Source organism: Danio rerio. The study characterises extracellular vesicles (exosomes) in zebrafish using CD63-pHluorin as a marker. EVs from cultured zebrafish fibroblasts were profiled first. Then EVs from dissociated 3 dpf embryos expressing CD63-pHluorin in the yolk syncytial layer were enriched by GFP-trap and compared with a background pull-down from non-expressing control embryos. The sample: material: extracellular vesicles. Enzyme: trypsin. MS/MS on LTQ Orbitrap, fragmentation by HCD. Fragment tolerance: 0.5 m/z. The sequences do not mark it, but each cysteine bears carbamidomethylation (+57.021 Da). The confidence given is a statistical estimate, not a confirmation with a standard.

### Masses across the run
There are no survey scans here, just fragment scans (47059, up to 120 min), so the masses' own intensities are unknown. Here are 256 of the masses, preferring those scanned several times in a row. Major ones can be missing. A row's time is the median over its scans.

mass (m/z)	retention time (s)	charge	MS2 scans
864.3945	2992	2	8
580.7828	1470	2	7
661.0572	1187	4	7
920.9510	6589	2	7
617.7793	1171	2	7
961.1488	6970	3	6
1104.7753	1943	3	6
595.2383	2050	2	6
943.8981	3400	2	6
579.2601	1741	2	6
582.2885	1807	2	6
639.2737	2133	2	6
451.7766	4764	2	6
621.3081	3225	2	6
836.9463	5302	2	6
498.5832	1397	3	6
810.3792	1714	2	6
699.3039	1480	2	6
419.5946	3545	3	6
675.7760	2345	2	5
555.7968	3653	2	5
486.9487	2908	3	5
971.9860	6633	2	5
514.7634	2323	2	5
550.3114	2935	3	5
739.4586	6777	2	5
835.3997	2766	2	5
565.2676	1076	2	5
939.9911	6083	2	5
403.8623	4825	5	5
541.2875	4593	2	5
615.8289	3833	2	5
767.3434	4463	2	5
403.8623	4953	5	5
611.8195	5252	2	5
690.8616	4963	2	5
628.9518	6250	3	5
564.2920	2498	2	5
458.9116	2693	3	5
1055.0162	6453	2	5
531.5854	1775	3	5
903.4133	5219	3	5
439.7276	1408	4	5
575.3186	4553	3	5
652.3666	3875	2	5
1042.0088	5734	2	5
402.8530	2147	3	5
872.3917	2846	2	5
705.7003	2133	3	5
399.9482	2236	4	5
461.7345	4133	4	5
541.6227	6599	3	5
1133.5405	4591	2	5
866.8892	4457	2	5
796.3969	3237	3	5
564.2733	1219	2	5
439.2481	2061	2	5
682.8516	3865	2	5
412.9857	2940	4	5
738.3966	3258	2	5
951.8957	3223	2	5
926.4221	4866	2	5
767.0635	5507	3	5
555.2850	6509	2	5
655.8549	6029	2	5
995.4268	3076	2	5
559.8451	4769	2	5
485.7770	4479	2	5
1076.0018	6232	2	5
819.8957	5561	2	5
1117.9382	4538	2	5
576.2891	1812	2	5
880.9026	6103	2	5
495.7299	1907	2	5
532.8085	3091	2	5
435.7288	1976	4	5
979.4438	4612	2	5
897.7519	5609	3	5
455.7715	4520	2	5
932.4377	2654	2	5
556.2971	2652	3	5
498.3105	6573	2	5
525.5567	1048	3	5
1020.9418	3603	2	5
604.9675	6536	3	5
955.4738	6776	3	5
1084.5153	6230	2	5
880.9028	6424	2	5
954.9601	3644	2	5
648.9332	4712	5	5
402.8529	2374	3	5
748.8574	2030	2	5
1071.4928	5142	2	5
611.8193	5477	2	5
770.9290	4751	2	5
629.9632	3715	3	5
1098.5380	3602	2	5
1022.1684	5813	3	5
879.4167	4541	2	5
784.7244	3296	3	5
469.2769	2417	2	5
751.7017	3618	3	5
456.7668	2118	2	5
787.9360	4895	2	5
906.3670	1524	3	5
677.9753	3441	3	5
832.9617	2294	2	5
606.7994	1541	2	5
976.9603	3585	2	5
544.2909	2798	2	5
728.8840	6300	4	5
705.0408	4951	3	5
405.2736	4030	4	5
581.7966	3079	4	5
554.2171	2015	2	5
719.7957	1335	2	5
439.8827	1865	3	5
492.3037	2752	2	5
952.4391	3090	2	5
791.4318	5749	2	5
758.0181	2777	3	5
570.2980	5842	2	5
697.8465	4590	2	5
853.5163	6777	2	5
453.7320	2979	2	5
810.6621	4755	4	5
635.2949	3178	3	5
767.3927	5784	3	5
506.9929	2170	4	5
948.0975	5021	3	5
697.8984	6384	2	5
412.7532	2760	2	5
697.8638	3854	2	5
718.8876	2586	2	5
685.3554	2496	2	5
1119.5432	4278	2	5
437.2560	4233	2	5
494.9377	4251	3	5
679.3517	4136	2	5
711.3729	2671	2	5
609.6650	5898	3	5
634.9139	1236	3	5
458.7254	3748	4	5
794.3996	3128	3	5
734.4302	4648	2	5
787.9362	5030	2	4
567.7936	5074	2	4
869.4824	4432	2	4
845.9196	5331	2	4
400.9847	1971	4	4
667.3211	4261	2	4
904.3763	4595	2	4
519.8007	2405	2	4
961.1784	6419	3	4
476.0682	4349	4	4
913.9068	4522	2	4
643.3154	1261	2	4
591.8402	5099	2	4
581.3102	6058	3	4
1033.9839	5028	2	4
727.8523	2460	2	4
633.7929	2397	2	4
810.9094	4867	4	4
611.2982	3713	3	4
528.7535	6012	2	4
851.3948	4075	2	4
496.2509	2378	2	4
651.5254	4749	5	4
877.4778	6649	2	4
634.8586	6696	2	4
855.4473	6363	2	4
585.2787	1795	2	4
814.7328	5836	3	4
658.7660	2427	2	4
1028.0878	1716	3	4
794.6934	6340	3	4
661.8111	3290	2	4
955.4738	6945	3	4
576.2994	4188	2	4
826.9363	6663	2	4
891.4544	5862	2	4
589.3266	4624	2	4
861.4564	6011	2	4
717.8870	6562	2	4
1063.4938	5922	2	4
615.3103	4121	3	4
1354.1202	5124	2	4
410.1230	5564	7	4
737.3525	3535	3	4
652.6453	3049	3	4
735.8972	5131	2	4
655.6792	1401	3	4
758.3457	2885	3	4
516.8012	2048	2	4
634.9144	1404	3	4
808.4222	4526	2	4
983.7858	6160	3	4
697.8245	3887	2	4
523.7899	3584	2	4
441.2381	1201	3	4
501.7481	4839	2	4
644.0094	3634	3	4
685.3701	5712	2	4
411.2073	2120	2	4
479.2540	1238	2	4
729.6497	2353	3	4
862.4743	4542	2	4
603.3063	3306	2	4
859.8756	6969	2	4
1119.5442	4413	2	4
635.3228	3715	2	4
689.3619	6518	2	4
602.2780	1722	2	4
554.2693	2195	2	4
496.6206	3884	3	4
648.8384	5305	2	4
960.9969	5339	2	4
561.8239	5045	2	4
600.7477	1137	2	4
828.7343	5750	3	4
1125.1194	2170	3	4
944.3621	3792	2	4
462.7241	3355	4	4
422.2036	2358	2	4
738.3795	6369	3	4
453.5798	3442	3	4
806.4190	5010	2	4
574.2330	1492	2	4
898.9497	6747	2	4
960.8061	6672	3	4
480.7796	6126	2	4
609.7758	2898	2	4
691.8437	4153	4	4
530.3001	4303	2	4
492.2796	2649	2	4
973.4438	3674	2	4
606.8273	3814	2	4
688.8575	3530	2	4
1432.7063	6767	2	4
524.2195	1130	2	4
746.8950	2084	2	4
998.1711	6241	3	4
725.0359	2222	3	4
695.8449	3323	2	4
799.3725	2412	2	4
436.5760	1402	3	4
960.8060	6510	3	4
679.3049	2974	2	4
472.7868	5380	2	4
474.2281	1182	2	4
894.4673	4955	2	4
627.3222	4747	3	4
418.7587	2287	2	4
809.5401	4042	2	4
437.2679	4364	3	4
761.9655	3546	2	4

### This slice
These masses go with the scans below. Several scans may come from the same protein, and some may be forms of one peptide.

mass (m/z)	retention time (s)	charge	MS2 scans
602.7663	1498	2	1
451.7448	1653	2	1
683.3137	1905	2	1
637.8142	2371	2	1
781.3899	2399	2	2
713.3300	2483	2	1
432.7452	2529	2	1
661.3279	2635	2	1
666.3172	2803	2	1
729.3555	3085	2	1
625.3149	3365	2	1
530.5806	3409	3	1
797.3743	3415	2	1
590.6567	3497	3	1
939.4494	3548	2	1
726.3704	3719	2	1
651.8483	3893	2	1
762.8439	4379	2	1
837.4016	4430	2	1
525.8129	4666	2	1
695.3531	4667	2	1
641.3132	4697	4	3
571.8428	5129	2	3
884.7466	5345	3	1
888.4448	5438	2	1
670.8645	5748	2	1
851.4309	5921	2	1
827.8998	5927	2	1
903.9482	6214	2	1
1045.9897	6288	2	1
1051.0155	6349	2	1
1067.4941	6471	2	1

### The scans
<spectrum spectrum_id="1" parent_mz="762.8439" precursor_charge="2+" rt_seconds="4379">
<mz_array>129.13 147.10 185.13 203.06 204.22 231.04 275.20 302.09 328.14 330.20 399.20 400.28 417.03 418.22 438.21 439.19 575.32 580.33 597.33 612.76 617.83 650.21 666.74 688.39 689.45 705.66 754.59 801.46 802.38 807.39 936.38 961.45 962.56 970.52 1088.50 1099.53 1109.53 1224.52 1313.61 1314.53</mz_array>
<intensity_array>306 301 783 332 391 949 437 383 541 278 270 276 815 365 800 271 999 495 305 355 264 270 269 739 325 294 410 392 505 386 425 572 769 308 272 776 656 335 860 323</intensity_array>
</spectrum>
Sequence: DDADFCIIHYAGK
Conf.: 99%
From: Myosin-9a isoform X1 (myh9a, A0A8M2BD16)
Annotated peaks:
575.32: y5
231.04: b2
417.03: b4
438.21: y4
688.39: y6
961.45: y8
275.20: y3
801.46: y7
204.22: y2
302.09: b3
612.76: y10++
203.06: a2
689.45: y6 13C
129.13: y1-H2O
147.10: y1
705.66: y12++
439.19: y4 13C
399.20: b4-H2O

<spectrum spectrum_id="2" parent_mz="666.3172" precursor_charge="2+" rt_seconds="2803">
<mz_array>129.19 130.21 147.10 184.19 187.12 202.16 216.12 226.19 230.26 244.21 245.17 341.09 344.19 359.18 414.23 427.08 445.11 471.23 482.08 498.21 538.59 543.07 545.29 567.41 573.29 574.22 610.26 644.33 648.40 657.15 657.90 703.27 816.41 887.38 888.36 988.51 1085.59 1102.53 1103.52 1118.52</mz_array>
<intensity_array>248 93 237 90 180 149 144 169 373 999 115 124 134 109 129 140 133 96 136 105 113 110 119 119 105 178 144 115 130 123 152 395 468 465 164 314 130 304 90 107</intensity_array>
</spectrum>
Sequence: NDNTALECGIPK
Conf.: 99%
From: SID1 transmembrane family member 2 isoform X1 (sidt2, A0A8M9P7I2)
Annotated peaks:
244.21: y2
816.41: y7
887.38: y8
703.27: y6
988.51: y9
1102.53: y10
147.10: y1
574.22: y5
226.19: y2-H2O
888.36: y8 13C
202.16: a2
427.08: b4-H2O
344.19: b3
445.11: b4
1085.59: y10-NH3
414.23: y4
657.15: precursor-H2O++
498.21: b5-H2O
1103.52: y10 13C

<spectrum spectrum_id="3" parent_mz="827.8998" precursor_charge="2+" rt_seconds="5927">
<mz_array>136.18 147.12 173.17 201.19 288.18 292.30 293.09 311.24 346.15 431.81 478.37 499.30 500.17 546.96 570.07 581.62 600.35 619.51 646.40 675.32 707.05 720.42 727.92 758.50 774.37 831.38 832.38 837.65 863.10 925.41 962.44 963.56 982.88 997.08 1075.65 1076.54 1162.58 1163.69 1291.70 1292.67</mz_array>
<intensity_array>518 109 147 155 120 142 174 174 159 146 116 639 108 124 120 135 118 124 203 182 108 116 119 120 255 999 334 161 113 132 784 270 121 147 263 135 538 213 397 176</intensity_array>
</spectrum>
Sequence: EAYESLMGQFPNLR
Conf.: 99%
From: Structural maintenance of chromosomes protein (smc2, B8A5K9)
Annotated peaks:
831.38: y7
962.44: y8
499.30: y4
1162.58: y10
136.18: Imm-Y
1291.70: y11
832.38: y7 13C
963.56: y8 13C
1075.65: y9
774.37: y6
1163.69: y10 13C
646.40: y5
675.32: b6-H2O
1292.67: y11 13C
346.15: b3-H2O
201.19: b2
173.17: a2
1076.54: y9 13C
288.18: y2
727.92: y12++
500.17: y4 13C

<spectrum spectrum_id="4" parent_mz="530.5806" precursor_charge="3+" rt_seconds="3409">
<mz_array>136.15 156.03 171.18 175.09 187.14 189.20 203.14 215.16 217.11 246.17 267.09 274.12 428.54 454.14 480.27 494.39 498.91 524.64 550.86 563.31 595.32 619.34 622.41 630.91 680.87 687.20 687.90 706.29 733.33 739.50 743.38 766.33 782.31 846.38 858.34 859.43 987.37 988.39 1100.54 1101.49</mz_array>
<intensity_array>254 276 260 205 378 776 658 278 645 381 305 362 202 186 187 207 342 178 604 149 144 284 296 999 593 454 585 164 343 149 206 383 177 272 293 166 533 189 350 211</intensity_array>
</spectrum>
Sequence: SELCLEDYNKYR
Conf.: 99%
From: Myosin-9a isoform X1 (myh9a, A0A8M2BD16)
Annotated peaks:
630.91: y9++
189.20: a2
217.11: b2
550.86: y8++
987.37: y7
687.20: y10++
1100.54: y8
858.34: y6
136.15: Imm-Y
1101.49: y8 13C
494.39: y7++
743.38: y5
175.09: y1
988.39: y7 13C
524.64: precursor-H2O+++
859.43: y6 13C

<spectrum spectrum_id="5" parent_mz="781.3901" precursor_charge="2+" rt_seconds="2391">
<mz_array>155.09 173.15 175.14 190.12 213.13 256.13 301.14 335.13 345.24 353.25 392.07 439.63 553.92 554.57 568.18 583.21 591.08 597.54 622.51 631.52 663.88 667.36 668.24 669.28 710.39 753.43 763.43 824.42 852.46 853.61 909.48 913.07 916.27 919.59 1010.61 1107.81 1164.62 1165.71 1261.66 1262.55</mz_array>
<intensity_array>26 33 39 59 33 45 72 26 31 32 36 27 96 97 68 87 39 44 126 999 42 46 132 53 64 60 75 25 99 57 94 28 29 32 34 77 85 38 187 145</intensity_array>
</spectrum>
Sequence: DGQPGPTGPQGPQGLR
Conf.: 99%
From: Collectin-12 (colec12, A5PMY6)
Annotated peaks:
631.52: y13++
1261.66: y13
1262.55: y13 13C
622.51: y13-H2O++
852.46: y8
554.57: y11++
909.48: y9
583.21: y12++
1164.62: y12
301.14: b3
710.39: b8
853.61: y8 13C
175.14: y1
1165.71: y12 13C
1010.61: y10
173.15: b2
345.24: y3
155.09: b2-H2O

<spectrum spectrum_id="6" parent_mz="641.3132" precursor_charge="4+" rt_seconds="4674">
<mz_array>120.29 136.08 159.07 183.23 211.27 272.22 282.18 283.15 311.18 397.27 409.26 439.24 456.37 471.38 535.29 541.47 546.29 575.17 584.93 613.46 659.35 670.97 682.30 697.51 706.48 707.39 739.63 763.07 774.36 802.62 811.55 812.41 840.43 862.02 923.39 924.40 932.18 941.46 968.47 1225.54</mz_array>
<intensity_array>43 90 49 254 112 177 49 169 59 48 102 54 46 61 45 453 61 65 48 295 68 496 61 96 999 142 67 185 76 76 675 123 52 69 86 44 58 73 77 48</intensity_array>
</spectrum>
Sequence: (+26.02)-CGDSALNDPKM(+15.99)YVQTTLDVHKK
Conf.: 25%
From: Cullin-1 (cul1b, Q802D4), if the peptide is right
Annotated peaks:
706.48: y18+++
811.55: b14++
697.51: b12++
136.08: Imm-Y
923.39: y8-H2O
941.46: y8
862.02: b15++
739.63: y6
471.38: y8++
840.43: y7
159.07: a1
584.93: y10++
535.29: y9++
924.40: y8-H2O 13C

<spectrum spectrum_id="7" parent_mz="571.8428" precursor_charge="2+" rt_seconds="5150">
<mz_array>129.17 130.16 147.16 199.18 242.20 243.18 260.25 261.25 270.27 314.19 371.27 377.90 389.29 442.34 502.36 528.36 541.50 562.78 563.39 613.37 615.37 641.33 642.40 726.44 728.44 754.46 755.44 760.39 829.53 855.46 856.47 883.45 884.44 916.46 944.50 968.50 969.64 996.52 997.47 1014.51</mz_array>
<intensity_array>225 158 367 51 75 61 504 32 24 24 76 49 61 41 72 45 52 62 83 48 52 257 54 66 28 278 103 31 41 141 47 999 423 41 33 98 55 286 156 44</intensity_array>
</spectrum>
Sequence: LREEILELK
Conf.: 99%
From: RASD family member 3 (rasd3, Q0V963)
Annotated peaks:
883.45: b7
260.25: y2
884.44: b7 13C
147.16: y1
996.52: b8
754.46: b6
641.33: b5
129.17: y1-H2O
997.47: b8 13C
855.46: y7-H2O or a7
755.44: b6 13C
968.50: a8
502.36: y4
562.78: precursor-H2O++
389.29: y3
642.40: b5 13C
615.37: y5
613.37: a5
528.36: b4
270.27: b2

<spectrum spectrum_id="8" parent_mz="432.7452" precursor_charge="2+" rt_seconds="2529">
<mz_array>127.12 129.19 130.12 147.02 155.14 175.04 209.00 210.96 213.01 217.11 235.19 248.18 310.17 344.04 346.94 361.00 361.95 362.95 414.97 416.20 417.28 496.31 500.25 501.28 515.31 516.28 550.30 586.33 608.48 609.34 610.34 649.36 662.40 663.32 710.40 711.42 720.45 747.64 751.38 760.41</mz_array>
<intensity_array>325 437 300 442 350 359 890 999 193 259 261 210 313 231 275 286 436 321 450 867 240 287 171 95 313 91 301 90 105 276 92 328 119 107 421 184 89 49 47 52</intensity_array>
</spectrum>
Sequence: GPTLSVYK
Conf.: 98%
From: Cullin-1 (cul1b, Q802D4)
Annotated peaks:
147.02: y1
129.19: y1-H2O
710.40: y6
155.14: b2
127.12: a2
310.17: y2
496.31: y4
609.34: y5
711.42: y6 13C
610.34: y5 13C

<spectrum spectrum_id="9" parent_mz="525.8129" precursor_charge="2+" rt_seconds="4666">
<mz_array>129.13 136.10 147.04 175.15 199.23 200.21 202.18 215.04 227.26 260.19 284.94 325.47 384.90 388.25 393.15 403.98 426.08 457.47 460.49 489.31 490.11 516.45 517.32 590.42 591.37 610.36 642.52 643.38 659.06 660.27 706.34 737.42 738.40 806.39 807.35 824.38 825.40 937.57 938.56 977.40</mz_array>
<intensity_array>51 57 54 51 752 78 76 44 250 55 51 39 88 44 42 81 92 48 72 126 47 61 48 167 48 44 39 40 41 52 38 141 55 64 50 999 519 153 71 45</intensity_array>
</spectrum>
Sequence: LLSFTTQLK
Conf.: 99%
From: Solute carrier family 12 member 7 isoform X3 (slc12a7b, A0A8N7TBP4)
Annotated peaks:
824.38: y7
199.23: a2
825.40: y7 13C
227.26: b2
590.42: y5
937.57: y8
737.42: y6
489.31: y4
403.98: y7-H2O++
938.56: y8 13C
806.39: y7-H2O
738.40: y6 13C
260.19: y2
147.04: y1
129.13: y1-H2O
591.37: y5 13C
388.25: y3

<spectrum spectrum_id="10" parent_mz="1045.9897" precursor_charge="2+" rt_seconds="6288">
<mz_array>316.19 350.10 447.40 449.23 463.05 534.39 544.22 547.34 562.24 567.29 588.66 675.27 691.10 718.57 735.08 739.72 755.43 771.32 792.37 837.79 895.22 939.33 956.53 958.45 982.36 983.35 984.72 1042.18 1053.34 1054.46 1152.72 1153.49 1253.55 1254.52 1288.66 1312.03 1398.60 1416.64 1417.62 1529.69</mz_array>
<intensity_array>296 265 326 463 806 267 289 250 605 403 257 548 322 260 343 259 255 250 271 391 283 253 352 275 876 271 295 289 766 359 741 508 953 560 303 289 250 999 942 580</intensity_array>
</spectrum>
Sequence: VFSDIIYTVASCTENESR
Conf.: 99%
From: THO complex subunit 2 (thoc2, F1QXF4)
Annotated peaks:
1416.64: y12
1253.55: y11
1417.62: y12 13C
982.36: y8
1053.34: y9
562.24: b5
1529.69: y13
1254.52: y11 13C
675.27: b6
449.23: b4
1054.46: y9 13C
316.19: b3-H2O
544.22: b5-H2O
895.22: y7
983.35: y8 13C
534.39: a5
939.33: b8
1398.60: y12-H2O

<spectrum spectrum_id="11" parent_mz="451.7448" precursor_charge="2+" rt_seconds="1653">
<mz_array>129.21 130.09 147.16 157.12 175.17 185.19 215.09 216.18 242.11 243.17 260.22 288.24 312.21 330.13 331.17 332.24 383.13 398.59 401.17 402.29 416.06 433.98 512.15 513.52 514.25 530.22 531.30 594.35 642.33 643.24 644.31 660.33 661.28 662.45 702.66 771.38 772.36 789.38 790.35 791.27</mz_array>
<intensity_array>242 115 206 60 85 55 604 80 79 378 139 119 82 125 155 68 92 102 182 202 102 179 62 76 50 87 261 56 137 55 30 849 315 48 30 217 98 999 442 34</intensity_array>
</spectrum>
Sequence: IEEEAALK
Conf.: 99%
From: Myosin-9a isoform X1 (myh9a, A0A8M2BD16)
Annotated peaks:
789.38: y7
660.33: y6
215.09: a2
790.35: y7 13C
243.17: b2
661.28: y6 13C
531.30: y5
771.38: y7-H2O
147.16: y1
402.29: y4
331.17: y3
260.22: y2
642.33: y6-H2O
242.11: y2-H2O
514.25: y5-NH3

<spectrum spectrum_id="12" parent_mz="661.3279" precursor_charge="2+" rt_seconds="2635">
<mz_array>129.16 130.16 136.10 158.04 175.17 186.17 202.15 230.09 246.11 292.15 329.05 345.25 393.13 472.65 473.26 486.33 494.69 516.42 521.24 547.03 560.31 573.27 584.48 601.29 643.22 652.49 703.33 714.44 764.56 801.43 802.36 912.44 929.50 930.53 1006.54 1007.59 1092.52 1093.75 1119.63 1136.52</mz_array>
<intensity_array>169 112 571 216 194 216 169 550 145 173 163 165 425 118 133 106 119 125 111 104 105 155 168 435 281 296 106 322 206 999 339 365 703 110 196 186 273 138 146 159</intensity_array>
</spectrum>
Sequence: NDYQSLQQVAR
Conf.: 99%
From: Collectin-12 (colec12, A5PMY6)
Annotated peaks:
801.43: y7
929.50: y8
136.10: Imm-Y
230.09: b2
601.29: y5
393.13: b3
912.44: y8-NH3
802.36: y7 13C
714.44: y6
652.49: precursor-H2O++
1092.52: y9
158.04: y1-NH3
175.17: y1
202.15: a2
345.25: y3
246.11: y2
473.26: y4
521.24: b4
930.53: y8 13C
703.33: b6-H2O
547.03: y9++

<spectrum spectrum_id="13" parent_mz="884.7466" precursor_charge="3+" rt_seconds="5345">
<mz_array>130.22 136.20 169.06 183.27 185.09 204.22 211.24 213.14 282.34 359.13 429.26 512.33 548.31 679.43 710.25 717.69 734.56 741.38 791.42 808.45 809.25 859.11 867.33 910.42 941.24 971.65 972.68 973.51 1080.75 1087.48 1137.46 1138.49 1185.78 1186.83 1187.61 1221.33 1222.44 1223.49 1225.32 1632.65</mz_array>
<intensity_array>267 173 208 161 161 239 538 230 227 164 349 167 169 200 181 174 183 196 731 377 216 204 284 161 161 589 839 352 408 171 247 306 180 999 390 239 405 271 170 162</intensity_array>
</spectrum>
Sequence: LPAPDTDPTLSSYAHDYPYCLAGK
Conf.: 90%
From: Transmembrane protein 214 (tmem214, F1QEL0)
Annotated peaks:
791.42: y21+++ or y7-NH3
971.65: y8 or b18++
211.24: b2
808.45: y7
130.22: y1-NH3
1137.46: y20++
204.22: y2
282.34: b3
710.25: b7
136.20: Imm-Y
1225.32: b22++
548.31: y5
183.27: a2

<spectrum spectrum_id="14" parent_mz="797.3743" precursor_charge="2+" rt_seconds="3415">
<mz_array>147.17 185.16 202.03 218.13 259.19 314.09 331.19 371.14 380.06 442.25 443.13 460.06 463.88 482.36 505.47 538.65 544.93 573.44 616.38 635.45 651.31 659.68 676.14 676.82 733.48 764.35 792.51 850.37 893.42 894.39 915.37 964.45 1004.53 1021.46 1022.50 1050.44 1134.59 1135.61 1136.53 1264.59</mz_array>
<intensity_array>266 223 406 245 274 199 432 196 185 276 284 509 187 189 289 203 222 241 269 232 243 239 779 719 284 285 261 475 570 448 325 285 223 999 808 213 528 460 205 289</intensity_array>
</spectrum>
Sequence: SNEELQEMQSSIAK
Conf.: 98%
From: Structural maintenance of chromosomes protein (smc2, B8A5K9)
Annotated peaks:
1021.46: y9
1022.50: y9 13C
893.42: y8
1134.59: y10
460.06: b4
1135.61: y10 13C
331.19: y3
202.03: b2
505.47: y5
764.35: y7
443.13: b4-NH3
442.25: b4-H2O
616.38: y6-NH3
147.17: y1
218.13: y2
1004.53: y9-NH3
185.16: b2-NH3
314.09: b3-NH3

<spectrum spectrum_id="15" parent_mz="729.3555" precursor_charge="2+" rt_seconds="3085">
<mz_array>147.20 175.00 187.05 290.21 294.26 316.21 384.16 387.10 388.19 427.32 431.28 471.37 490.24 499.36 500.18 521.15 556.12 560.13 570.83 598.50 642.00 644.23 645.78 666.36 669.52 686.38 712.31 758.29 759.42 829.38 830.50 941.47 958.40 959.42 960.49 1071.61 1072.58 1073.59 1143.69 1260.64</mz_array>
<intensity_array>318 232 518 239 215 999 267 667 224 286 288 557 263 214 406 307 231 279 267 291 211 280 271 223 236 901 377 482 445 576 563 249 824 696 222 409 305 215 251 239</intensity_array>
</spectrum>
Sequence: DAEALEAAQQHFK
Conf.: 99%
From: Structural maintenance of chromosomes protein (smc2, B8A5K9)
Annotated peaks:
316.21: b3
958.40: y8
387.10: b4
829.38: y7
187.05: b2
758.29: y6
1071.61: y9
500.18: b5
147.20: y1
1072.58: y9 13C
431.28: y3
941.47: y8-NH3
388.19: b4 13C
294.26: y2

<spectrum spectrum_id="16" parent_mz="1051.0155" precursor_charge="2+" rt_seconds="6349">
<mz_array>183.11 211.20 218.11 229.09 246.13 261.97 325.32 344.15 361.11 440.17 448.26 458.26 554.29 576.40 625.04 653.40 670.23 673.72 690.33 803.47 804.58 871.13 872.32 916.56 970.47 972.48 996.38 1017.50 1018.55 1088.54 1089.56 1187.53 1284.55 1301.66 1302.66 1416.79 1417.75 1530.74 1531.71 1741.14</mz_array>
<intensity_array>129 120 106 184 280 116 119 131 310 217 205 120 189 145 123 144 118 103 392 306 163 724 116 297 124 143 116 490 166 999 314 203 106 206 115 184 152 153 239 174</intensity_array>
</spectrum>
Sequence: NMDPLNDNVATLLNQSVDK
Conf.: 99%
From: Myosin-9a isoform X1 (myh9a, A0A8M2BD16)
Annotated peaks:
1088.54: y10
871.13: y16++
1017.50: y9
690.33: y6
1089.56: y10 13C
361.11: b3 or y3
803.47: y7
916.56: y8
246.13: b2
440.17: b4-H2O
1301.66: y12
448.26: y4
1187.53: y11
554.29: b5-NH3
229.09: b2-NH3
1416.79: y13
1741.14: y16
1018.55: y9 13C
804.58: y7 13C
1530.74: y14
1417.75: y13 13C
576.40: y5
344.15: b3-NH3 or y3-NH3
458.26: b4
261.97: y2
996.38: b9-NH3
1302.66: y12 13C
1284.55: y12-NH3
218.11: a2

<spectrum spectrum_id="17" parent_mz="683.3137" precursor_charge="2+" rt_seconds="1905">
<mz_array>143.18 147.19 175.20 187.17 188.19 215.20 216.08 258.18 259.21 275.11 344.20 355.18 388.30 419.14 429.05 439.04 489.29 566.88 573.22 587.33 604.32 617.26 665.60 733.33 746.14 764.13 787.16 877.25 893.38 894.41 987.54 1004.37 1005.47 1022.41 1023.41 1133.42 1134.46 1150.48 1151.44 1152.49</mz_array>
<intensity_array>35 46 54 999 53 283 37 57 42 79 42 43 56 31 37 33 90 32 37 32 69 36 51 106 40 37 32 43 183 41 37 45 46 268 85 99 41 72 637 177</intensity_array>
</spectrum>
Sequence: TIEECEDTLQK
Conf.: 99%
From: Structural maintenance of chromosomes protein (smc2, B8A5K9)
Annotated peaks:
187.17: a2
1151.44: y9
215.20: b2
1022.41: y8
893.38: y7
1152.49: y9 13C
733.33: y6
1133.42: y9-H2O
489.29: y4
1023.41: y8 13C
275.11: y2
604.32: y5
258.18: y2-NH3
388.30: y3
147.19: y1
1005.47: y8-NH3
1004.37: y8-H2O
877.25: b7
344.20: b3
894.41: y7 13C
587.33: y5-NH3

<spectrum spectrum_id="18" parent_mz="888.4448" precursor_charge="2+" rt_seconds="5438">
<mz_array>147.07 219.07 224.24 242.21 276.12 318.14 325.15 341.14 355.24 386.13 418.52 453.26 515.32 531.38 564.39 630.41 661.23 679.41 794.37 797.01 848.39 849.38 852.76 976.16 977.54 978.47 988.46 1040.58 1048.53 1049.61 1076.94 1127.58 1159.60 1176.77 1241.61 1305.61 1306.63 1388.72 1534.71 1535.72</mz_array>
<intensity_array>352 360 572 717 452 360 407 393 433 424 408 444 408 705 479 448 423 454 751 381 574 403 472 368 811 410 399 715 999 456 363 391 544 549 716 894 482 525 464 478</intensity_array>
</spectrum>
Sequence: (+42.01)-AQTQEQAEFAVEALAK
Conf.: 60%
From: Myosin-9a isoform X1 (myh9a, A0A8M2BD16), if the peptide is right
Annotated peaks:
1048.53: y10
1305.61: y12
977.54: y9
242.21: b2
531.38: y5
848.39: y8
1176.77: y11
1306.63: y12 13C
1535.72: y14 13C
1534.71: y14
1049.61: y10 13C
630.41: y6
453.26: b4-H2O
978.47: y9 13C
325.15: b3-H2O
849.38: y8 13C
147.07: y1

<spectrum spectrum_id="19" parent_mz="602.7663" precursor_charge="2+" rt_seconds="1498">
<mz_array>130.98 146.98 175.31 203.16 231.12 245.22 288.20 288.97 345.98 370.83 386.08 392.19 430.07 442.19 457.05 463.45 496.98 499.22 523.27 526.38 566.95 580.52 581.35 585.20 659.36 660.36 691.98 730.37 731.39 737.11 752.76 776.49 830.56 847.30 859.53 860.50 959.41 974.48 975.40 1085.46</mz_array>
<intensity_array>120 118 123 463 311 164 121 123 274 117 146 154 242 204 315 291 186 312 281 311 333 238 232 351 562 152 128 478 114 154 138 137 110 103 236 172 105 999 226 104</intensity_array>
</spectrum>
Sequence: TEDEACGGPLR
Conf.: 99%
From: SID1 transmembrane family member 2 isoform X1 (sidt2, A0A8M9P7I2)
Annotated peaks:
974.48: y9
659.36: y6
730.37: y7
203.16: a2
457.05: b4-H2O
499.22: y5
231.12: b2
345.98: b3
859.53: y8
975.40: y9 13C
442.19: y4
660.36: y6 13C
175.31: y1
288.20: y2
731.39: y7 13C
1085.46: y10-H2O

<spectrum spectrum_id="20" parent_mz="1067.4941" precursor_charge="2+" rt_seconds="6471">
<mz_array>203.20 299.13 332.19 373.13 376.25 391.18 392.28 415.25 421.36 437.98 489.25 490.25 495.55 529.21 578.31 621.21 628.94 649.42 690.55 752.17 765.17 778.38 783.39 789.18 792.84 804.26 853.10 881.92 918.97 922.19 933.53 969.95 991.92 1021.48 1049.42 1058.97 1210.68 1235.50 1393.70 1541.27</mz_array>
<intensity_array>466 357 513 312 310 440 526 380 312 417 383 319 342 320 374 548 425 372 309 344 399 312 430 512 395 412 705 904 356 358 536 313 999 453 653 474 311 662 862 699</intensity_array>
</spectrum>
Sequence: AMEYVFGTTLVCDSLDNAK
Conf.: 90%
From: Structural maintenance of chromosomes protein (smc2, B8A5K9)
Annotated peaks:
1393.70: y13
1235.50: y11
332.19: y3 or b3
203.20: b2
1021.48: y9

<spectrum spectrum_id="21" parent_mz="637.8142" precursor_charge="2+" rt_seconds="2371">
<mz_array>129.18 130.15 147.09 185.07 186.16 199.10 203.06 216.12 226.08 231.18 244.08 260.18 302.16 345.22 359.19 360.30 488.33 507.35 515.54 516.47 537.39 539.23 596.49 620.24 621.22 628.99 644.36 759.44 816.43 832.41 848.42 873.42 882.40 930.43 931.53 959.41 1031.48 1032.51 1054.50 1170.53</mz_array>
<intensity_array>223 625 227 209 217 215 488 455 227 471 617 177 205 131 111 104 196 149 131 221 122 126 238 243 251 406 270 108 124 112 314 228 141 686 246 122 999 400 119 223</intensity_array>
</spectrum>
Sequence: NETGGGDGVEVLK
Conf.: 99%
From: Phosphatidylinositol transfer protein alpha isoform (pitpnaa, Q803U3)
Annotated peaks:
1031.48: y11
930.43: y10
244.08: b2
216.12: a2
628.99: precursor-H2O++
1032.51: y11 13C
644.36: y6
931.53: y10 13C
873.42: y9
226.08: b2-H2O
147.09: y1
516.47: y11++
488.33: y4
260.18: y2
507.35: y11-H2O++
345.22: b3
816.43: y8
359.19: y3
759.44: y7

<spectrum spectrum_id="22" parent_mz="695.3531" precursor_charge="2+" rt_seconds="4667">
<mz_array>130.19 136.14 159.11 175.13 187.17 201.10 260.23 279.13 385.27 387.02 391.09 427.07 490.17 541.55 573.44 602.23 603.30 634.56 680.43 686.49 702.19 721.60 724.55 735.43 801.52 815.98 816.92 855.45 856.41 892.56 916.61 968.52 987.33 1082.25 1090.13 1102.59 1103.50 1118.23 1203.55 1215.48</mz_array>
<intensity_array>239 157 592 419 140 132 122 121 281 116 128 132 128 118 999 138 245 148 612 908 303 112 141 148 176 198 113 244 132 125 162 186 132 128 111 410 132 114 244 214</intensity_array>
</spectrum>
Sequence: WTDADVVLVSER
Conf.: 99%
From: Ceramide synthase (tlcd3a, A0A0G2KHZ9)
Annotated peaks:
686.49: precursor-H2O++
175.13: y1
1102.59: y10
702.19: y6
385.27: b3-H2O
603.30: y5
1203.55: y11
1215.48: b11
801.52: y7
916.61: y8
602.23: y11++
1103.50: y10 13C
987.33: y9
490.17: y4
391.09: y3
260.23: a2

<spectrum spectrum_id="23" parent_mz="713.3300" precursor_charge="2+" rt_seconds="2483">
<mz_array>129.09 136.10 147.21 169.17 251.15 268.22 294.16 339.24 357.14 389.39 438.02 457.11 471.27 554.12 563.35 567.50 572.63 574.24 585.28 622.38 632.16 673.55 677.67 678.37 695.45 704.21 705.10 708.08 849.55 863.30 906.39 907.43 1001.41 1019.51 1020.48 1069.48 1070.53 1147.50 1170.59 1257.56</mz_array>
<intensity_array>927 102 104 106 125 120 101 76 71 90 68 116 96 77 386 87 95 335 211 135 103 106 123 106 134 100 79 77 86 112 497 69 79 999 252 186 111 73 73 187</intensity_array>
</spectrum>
Sequence: DYKPDEDPATFK
Conf.: 99%
From: Phosphatidylinositol transfer protein alpha isoform (pitpnaa, Q803U3)
Annotated peaks:
1019.51: y9
129.09: y1-H2O
563.35: y5
574.24: y10++
1020.48: y9 13C
251.15: a2
863.30: b7
678.37: y6
147.21: y1
136.10: Imm-Y
294.16: y2
704.21: precursor-H2O++
1001.41: y9-H2O
1147.50: y10

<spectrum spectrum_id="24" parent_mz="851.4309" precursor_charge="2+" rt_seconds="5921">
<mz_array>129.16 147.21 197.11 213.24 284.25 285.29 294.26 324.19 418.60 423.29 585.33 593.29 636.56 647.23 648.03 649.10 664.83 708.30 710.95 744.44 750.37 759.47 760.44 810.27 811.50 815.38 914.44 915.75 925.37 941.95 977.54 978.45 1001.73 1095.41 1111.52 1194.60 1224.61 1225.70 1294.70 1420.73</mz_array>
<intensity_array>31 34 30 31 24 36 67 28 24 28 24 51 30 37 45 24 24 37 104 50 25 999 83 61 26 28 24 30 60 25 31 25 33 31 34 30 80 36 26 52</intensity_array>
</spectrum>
Sequence: LAPPEGCGVLDGLEFK
Conf.: 99%
From: Structural maintenance of chromosomes protein (smc2, B8A5K9)
Annotated peaks:
759.47: y14++
710.95: y13++
294.26: y2
1420.73: y13
593.29: y5
708.30: y6
147.21: y1
977.54: y9
129.16: y1-H2O
1194.60: y11
423.29: y3
978.45: y9 13C

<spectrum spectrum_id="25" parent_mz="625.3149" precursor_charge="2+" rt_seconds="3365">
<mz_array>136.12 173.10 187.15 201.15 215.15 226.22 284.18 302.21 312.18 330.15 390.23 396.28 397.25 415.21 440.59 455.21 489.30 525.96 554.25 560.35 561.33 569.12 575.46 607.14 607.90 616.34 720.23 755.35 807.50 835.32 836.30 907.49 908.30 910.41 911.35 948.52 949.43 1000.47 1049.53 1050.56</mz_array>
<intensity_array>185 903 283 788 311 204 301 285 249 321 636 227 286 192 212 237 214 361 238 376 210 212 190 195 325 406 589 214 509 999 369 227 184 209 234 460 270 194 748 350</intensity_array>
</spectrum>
Sequence: SLTLDCAVGSAR
Conf.: 99%
From: Integrin alpha-7 isoform X1 (itga7, A0AC58GRA4)
Annotated peaks:
835.32: y8
173.10: a2
201.15: b2
1049.53: y10
390.23: y4
720.23: y7
948.52: y9
616.34: precursor-H2O++
560.35: y6
836.30: y8 13C
1050.56: y10 13C
284.18: b3-H2O
397.25: b4-H2O
302.21: b3
949.43: y9 13C
489.30: y5
415.21: b4

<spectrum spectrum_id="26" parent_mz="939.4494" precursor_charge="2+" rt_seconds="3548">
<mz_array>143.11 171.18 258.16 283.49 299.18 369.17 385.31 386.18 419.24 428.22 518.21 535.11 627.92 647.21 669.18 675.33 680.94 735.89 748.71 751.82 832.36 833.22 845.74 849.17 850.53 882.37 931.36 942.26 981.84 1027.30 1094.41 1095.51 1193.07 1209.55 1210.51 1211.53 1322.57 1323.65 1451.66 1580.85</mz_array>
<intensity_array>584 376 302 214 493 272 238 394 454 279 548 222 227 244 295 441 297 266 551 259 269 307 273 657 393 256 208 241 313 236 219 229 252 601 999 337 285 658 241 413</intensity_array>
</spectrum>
Sequence: AVQEQIDNMTTEVSANK
Conf.: 99%
From: Structural maintenance of chromosomes protein (smc2, B8A5K9)
Annotated peaks:
849.17: y8
1209.55: y11
143.11: a2
518.21: y5
299.18: b3
419.24: y4
171.18: b2
669.18: b6
1322.57: y12
428.22: b4
832.36: y8-NH3
647.21: y6
1094.41: y10
931.36: precursor-NH3++

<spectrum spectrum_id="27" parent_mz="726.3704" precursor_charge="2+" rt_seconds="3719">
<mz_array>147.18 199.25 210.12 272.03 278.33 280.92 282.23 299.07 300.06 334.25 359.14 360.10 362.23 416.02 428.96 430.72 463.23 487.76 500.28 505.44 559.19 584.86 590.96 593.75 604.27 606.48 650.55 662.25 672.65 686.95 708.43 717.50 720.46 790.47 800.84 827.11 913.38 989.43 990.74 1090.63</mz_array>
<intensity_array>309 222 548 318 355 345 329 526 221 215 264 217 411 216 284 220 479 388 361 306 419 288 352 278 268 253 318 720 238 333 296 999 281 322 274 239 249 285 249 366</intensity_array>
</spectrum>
Sequence: (-17.03)-QLHTAQAQLAEMK
Conf.: 99%
From: Myosin-9a isoform X1 (myh9a, A0A8M2BD16)
Annotated peaks:
717.50: precursor-H2O++
662.25: b6
463.23: b4
362.23: b3
487.76: b9++
1090.63: y10
278.33: y2
790.47: y7
147.18: y1
989.43: y9
334.25: a3

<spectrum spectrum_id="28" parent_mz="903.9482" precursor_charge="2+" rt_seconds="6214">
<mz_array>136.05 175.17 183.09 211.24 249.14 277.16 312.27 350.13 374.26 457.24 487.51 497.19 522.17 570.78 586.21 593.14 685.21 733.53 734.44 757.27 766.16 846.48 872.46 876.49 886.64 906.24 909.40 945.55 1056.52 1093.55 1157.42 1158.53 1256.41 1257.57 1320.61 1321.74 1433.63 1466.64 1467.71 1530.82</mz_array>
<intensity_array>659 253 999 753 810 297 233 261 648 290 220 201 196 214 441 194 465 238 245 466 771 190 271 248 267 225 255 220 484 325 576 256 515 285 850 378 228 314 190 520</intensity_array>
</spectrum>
Sequence: YLPIYTEEIVEM(+15.99)YK
Conf.: 99%
From: Myosin-9a isoform X1 (myh9a, A0A8M2BD16)
Annotated peaks:
1320.61: y10
249.14: a2
766.16: y12++
374.26: b3
1157.42: y9
1530.82: y12
1056.52: y8
685.21: y5
586.21: y4
1321.74: y10 13C
277.16: b2
457.24: y3
1158.53: y9 13C
909.40: y7-H2O
733.53: b6-H2O
1433.63: y11

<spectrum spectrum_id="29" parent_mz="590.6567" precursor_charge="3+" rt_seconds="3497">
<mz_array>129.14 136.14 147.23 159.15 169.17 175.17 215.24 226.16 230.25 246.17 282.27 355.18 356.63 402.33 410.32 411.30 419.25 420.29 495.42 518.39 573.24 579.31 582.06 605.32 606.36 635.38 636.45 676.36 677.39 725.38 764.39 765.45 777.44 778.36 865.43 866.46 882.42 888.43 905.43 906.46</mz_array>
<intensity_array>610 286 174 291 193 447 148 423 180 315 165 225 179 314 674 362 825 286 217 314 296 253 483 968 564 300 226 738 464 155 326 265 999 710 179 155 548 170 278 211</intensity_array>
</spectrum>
Sequence: KPALPQETQTASVPFR
Conf.: 99%
From: Solute carrier family 43 member 1a (slc43a1a, F2Z4V7)
Annotated peaks:
777.44: y7
605.32: y5
419.25: y3
676.36: y6
410.32: b4
175.17: y1
226.16: b2
764.39: b7
518.39: y4
635.38: b6
420.29: y3 13C
905.43: y8
865.43: b8
888.43: y8-NH3
725.38: b14++

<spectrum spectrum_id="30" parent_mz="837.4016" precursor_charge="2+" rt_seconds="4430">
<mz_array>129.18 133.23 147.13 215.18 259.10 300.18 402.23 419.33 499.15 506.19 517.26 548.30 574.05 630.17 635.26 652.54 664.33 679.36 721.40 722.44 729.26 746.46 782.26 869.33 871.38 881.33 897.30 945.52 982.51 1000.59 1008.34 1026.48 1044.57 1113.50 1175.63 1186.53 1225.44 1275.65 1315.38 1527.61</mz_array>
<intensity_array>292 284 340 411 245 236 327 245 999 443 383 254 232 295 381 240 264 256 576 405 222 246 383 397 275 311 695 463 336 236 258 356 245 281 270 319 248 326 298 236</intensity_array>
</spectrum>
Sequence: (-17.03)-QEEEMVAKEEELVK
Conf.: 99%
From: Myosin-9a isoform X1 (myh9a, A0A8M2BD16)
Annotated peaks:
499.15: b4
945.52: y8
782.26: b7-H2O or y13++
147.13: y1
1186.53: b10
630.17: b5
129.18: y1-H2O
1175.63: y10
746.46: y6
1044.57: y9
1527.61: b13
729.26: b6

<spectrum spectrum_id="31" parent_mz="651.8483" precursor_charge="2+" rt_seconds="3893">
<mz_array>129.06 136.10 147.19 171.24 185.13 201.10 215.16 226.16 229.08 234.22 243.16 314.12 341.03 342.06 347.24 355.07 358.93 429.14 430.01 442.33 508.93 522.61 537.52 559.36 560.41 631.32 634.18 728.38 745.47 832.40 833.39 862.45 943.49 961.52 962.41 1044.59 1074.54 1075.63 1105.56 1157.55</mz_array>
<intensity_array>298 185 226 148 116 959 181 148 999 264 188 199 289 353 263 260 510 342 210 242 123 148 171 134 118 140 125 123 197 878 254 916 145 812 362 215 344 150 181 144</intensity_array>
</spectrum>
Sequence: DLLESNANVISK
Conf.: 99%
From: Collectin-12 (colec12, A5PMY6)
Annotated peaks:
229.08: b2
201.10: a2
832.40: y8
961.52: y9
962.41: y9 13C
342.06: b3
1074.54: y10
129.06: y1-H2O
234.22: y2
347.24: y3
833.39: y8 13C
147.19: y1
314.12: a3
745.47: y7
1075.63: y10 13C
943.49: y9-H2O
631.32: y6
728.38: y7-NH3

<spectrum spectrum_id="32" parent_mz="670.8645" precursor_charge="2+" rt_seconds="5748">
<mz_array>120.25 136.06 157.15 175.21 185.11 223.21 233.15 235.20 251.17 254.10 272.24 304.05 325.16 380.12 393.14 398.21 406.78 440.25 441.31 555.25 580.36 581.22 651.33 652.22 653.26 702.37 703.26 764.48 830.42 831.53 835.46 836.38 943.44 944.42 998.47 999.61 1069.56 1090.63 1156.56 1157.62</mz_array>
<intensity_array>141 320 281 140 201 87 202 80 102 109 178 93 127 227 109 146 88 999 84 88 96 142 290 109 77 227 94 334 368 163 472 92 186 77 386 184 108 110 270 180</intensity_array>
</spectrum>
Sequence: ALSAYAIAYLER
Conf.: 99%
From: Transmembrane protein 214 (tmem214, F1QEL0)
Annotated peaks:
835.46: y7
998.47: y8
764.48: y6
136.06: Imm-Y
651.33: y5
157.15: a2
1156.56: y10
185.11: b2
999.61: y8 13C
1157.62: y10 13C
272.24: b3
175.21: y1
325.16: b4-H2O
254.10: b3-H2O
652.22: y5 13C
1069.56: y9
580.36: y4
304.05: y2
836.38: y7 13C

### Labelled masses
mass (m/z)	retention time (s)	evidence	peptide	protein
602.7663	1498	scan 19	TEDEACGGPLR	sidt2
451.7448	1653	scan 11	IEEEAALK	myh9a
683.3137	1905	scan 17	TIEECEDTLQK	smc2
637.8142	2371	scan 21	NETGGGDGVEVLK	pitpnaa
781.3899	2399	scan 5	DGQPGPTGPQGPQGLR	colec12
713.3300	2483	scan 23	DYKPDEDPATFK	pitpnaa
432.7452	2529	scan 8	GPTLSVYK	cul1b
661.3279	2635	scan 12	NDYQSLQQVAR	colec12
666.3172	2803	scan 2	NDNTALECGIPK	sidt2
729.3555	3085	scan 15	DAEALEAAQQHFK	smc2
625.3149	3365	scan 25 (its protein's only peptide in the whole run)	SLTLDCAVGSAR	itga7 (rests on one peptide)
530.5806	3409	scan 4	SELCLEDYNKYR	myh9a
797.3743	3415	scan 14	SNEELQEMQSSIAK	smc2
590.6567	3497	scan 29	KPALPQETQTASVPFR	slc43a1a
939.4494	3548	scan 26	AVQEQIDNMTTEVSANK	smc2
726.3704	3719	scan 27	(-17.03)-QLHTAQAQLAEMK	myh9a
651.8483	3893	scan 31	DLLESNANVISK	colec12
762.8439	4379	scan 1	DDADFCIIHYAGK	myh9a
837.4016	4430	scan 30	(-17.03)-QEEEMVAKEEELVK	myh9a
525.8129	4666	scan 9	LLSFTTQLK	slc12a7b
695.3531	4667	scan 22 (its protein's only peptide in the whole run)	WTDADVVLVSER	tlcd3a (rests on one peptide)
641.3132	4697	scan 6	(+26.02)-CGDSALNDPKM(+15.99)YVQTTLDVHKK (only a guess)	cul1b, if the peptide is right
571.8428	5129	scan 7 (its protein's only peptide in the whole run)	LREEILELK	rasd3 (rests on one peptide)
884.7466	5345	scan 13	LPAPDTDPTLSSYAHDYPYCLAGK	tmem214
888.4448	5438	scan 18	(+42.01)-AQTQEQAEFAVEALAK (uncertain)	myh9a, if the peptide is right
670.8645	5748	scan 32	ALSAYAIAYLER	tmem214
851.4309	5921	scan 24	LAPPEGCGVLDGLEFK	smc2
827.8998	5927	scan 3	EAYESLMGQFPNLR	smc2
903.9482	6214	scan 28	YLPIYTEEIVEM(+15.99)YK	myh9a
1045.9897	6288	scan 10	VFSDIIYTVASCTENESR	thoc2
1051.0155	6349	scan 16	NMDPLNDNVATLLNQSVDK	myh9a
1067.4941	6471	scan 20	AMEYVFGTTLVCDSLDNAK	smc2

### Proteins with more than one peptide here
- Scans 1, 4, 11, 16, 27, 28 and 30: 7 peptides of Myosin-9a isoform X1 (myh9a, A0A8M2BD16). These scans cover residues 124-137, 295-306, 569-581, 593-611, 847-860, 1096-1103 and 1362-1374 of its 1961 residues. Scan 18 may belong here too.
- Scans 2 and 19: 2 peptides of SID1 transmembrane family member 2 isoform X1 (sidt2, A0A8M9P7I2). These scans cover residues 299-309 and 596-607 of its 894 residues.
- Scans 3, 14, 15, 17, 20, 24 and 26: 7 peptides of Structural maintenance of chromosomes protein (smc2, B8A5K9). These scans cover residues 249-262, 369-381, 494-507, 619-637, 751-761, 849-865 and 1056-1071 of its 1199 residues.
- Scans 5, 12 and 31: 3 peptides of Collectin-12 (colec12, A5PMY6). These scans cover residues 151-162, 235-245 and 530-545 of its 720 residues.
- Scans 13 and 32: 2 peptides of Transmembrane protein 214 (tmem214, F1QEL0). These scans cover residues 140-163 and 276-287 of its 672 residues.
- Scans 21 and 23: 2 peptides of Phosphatidylinositol transfer protein alpha isoform (pitpnaa, Q803U3). These scans cover residues 31-43 and 153-164 of its 271 residues.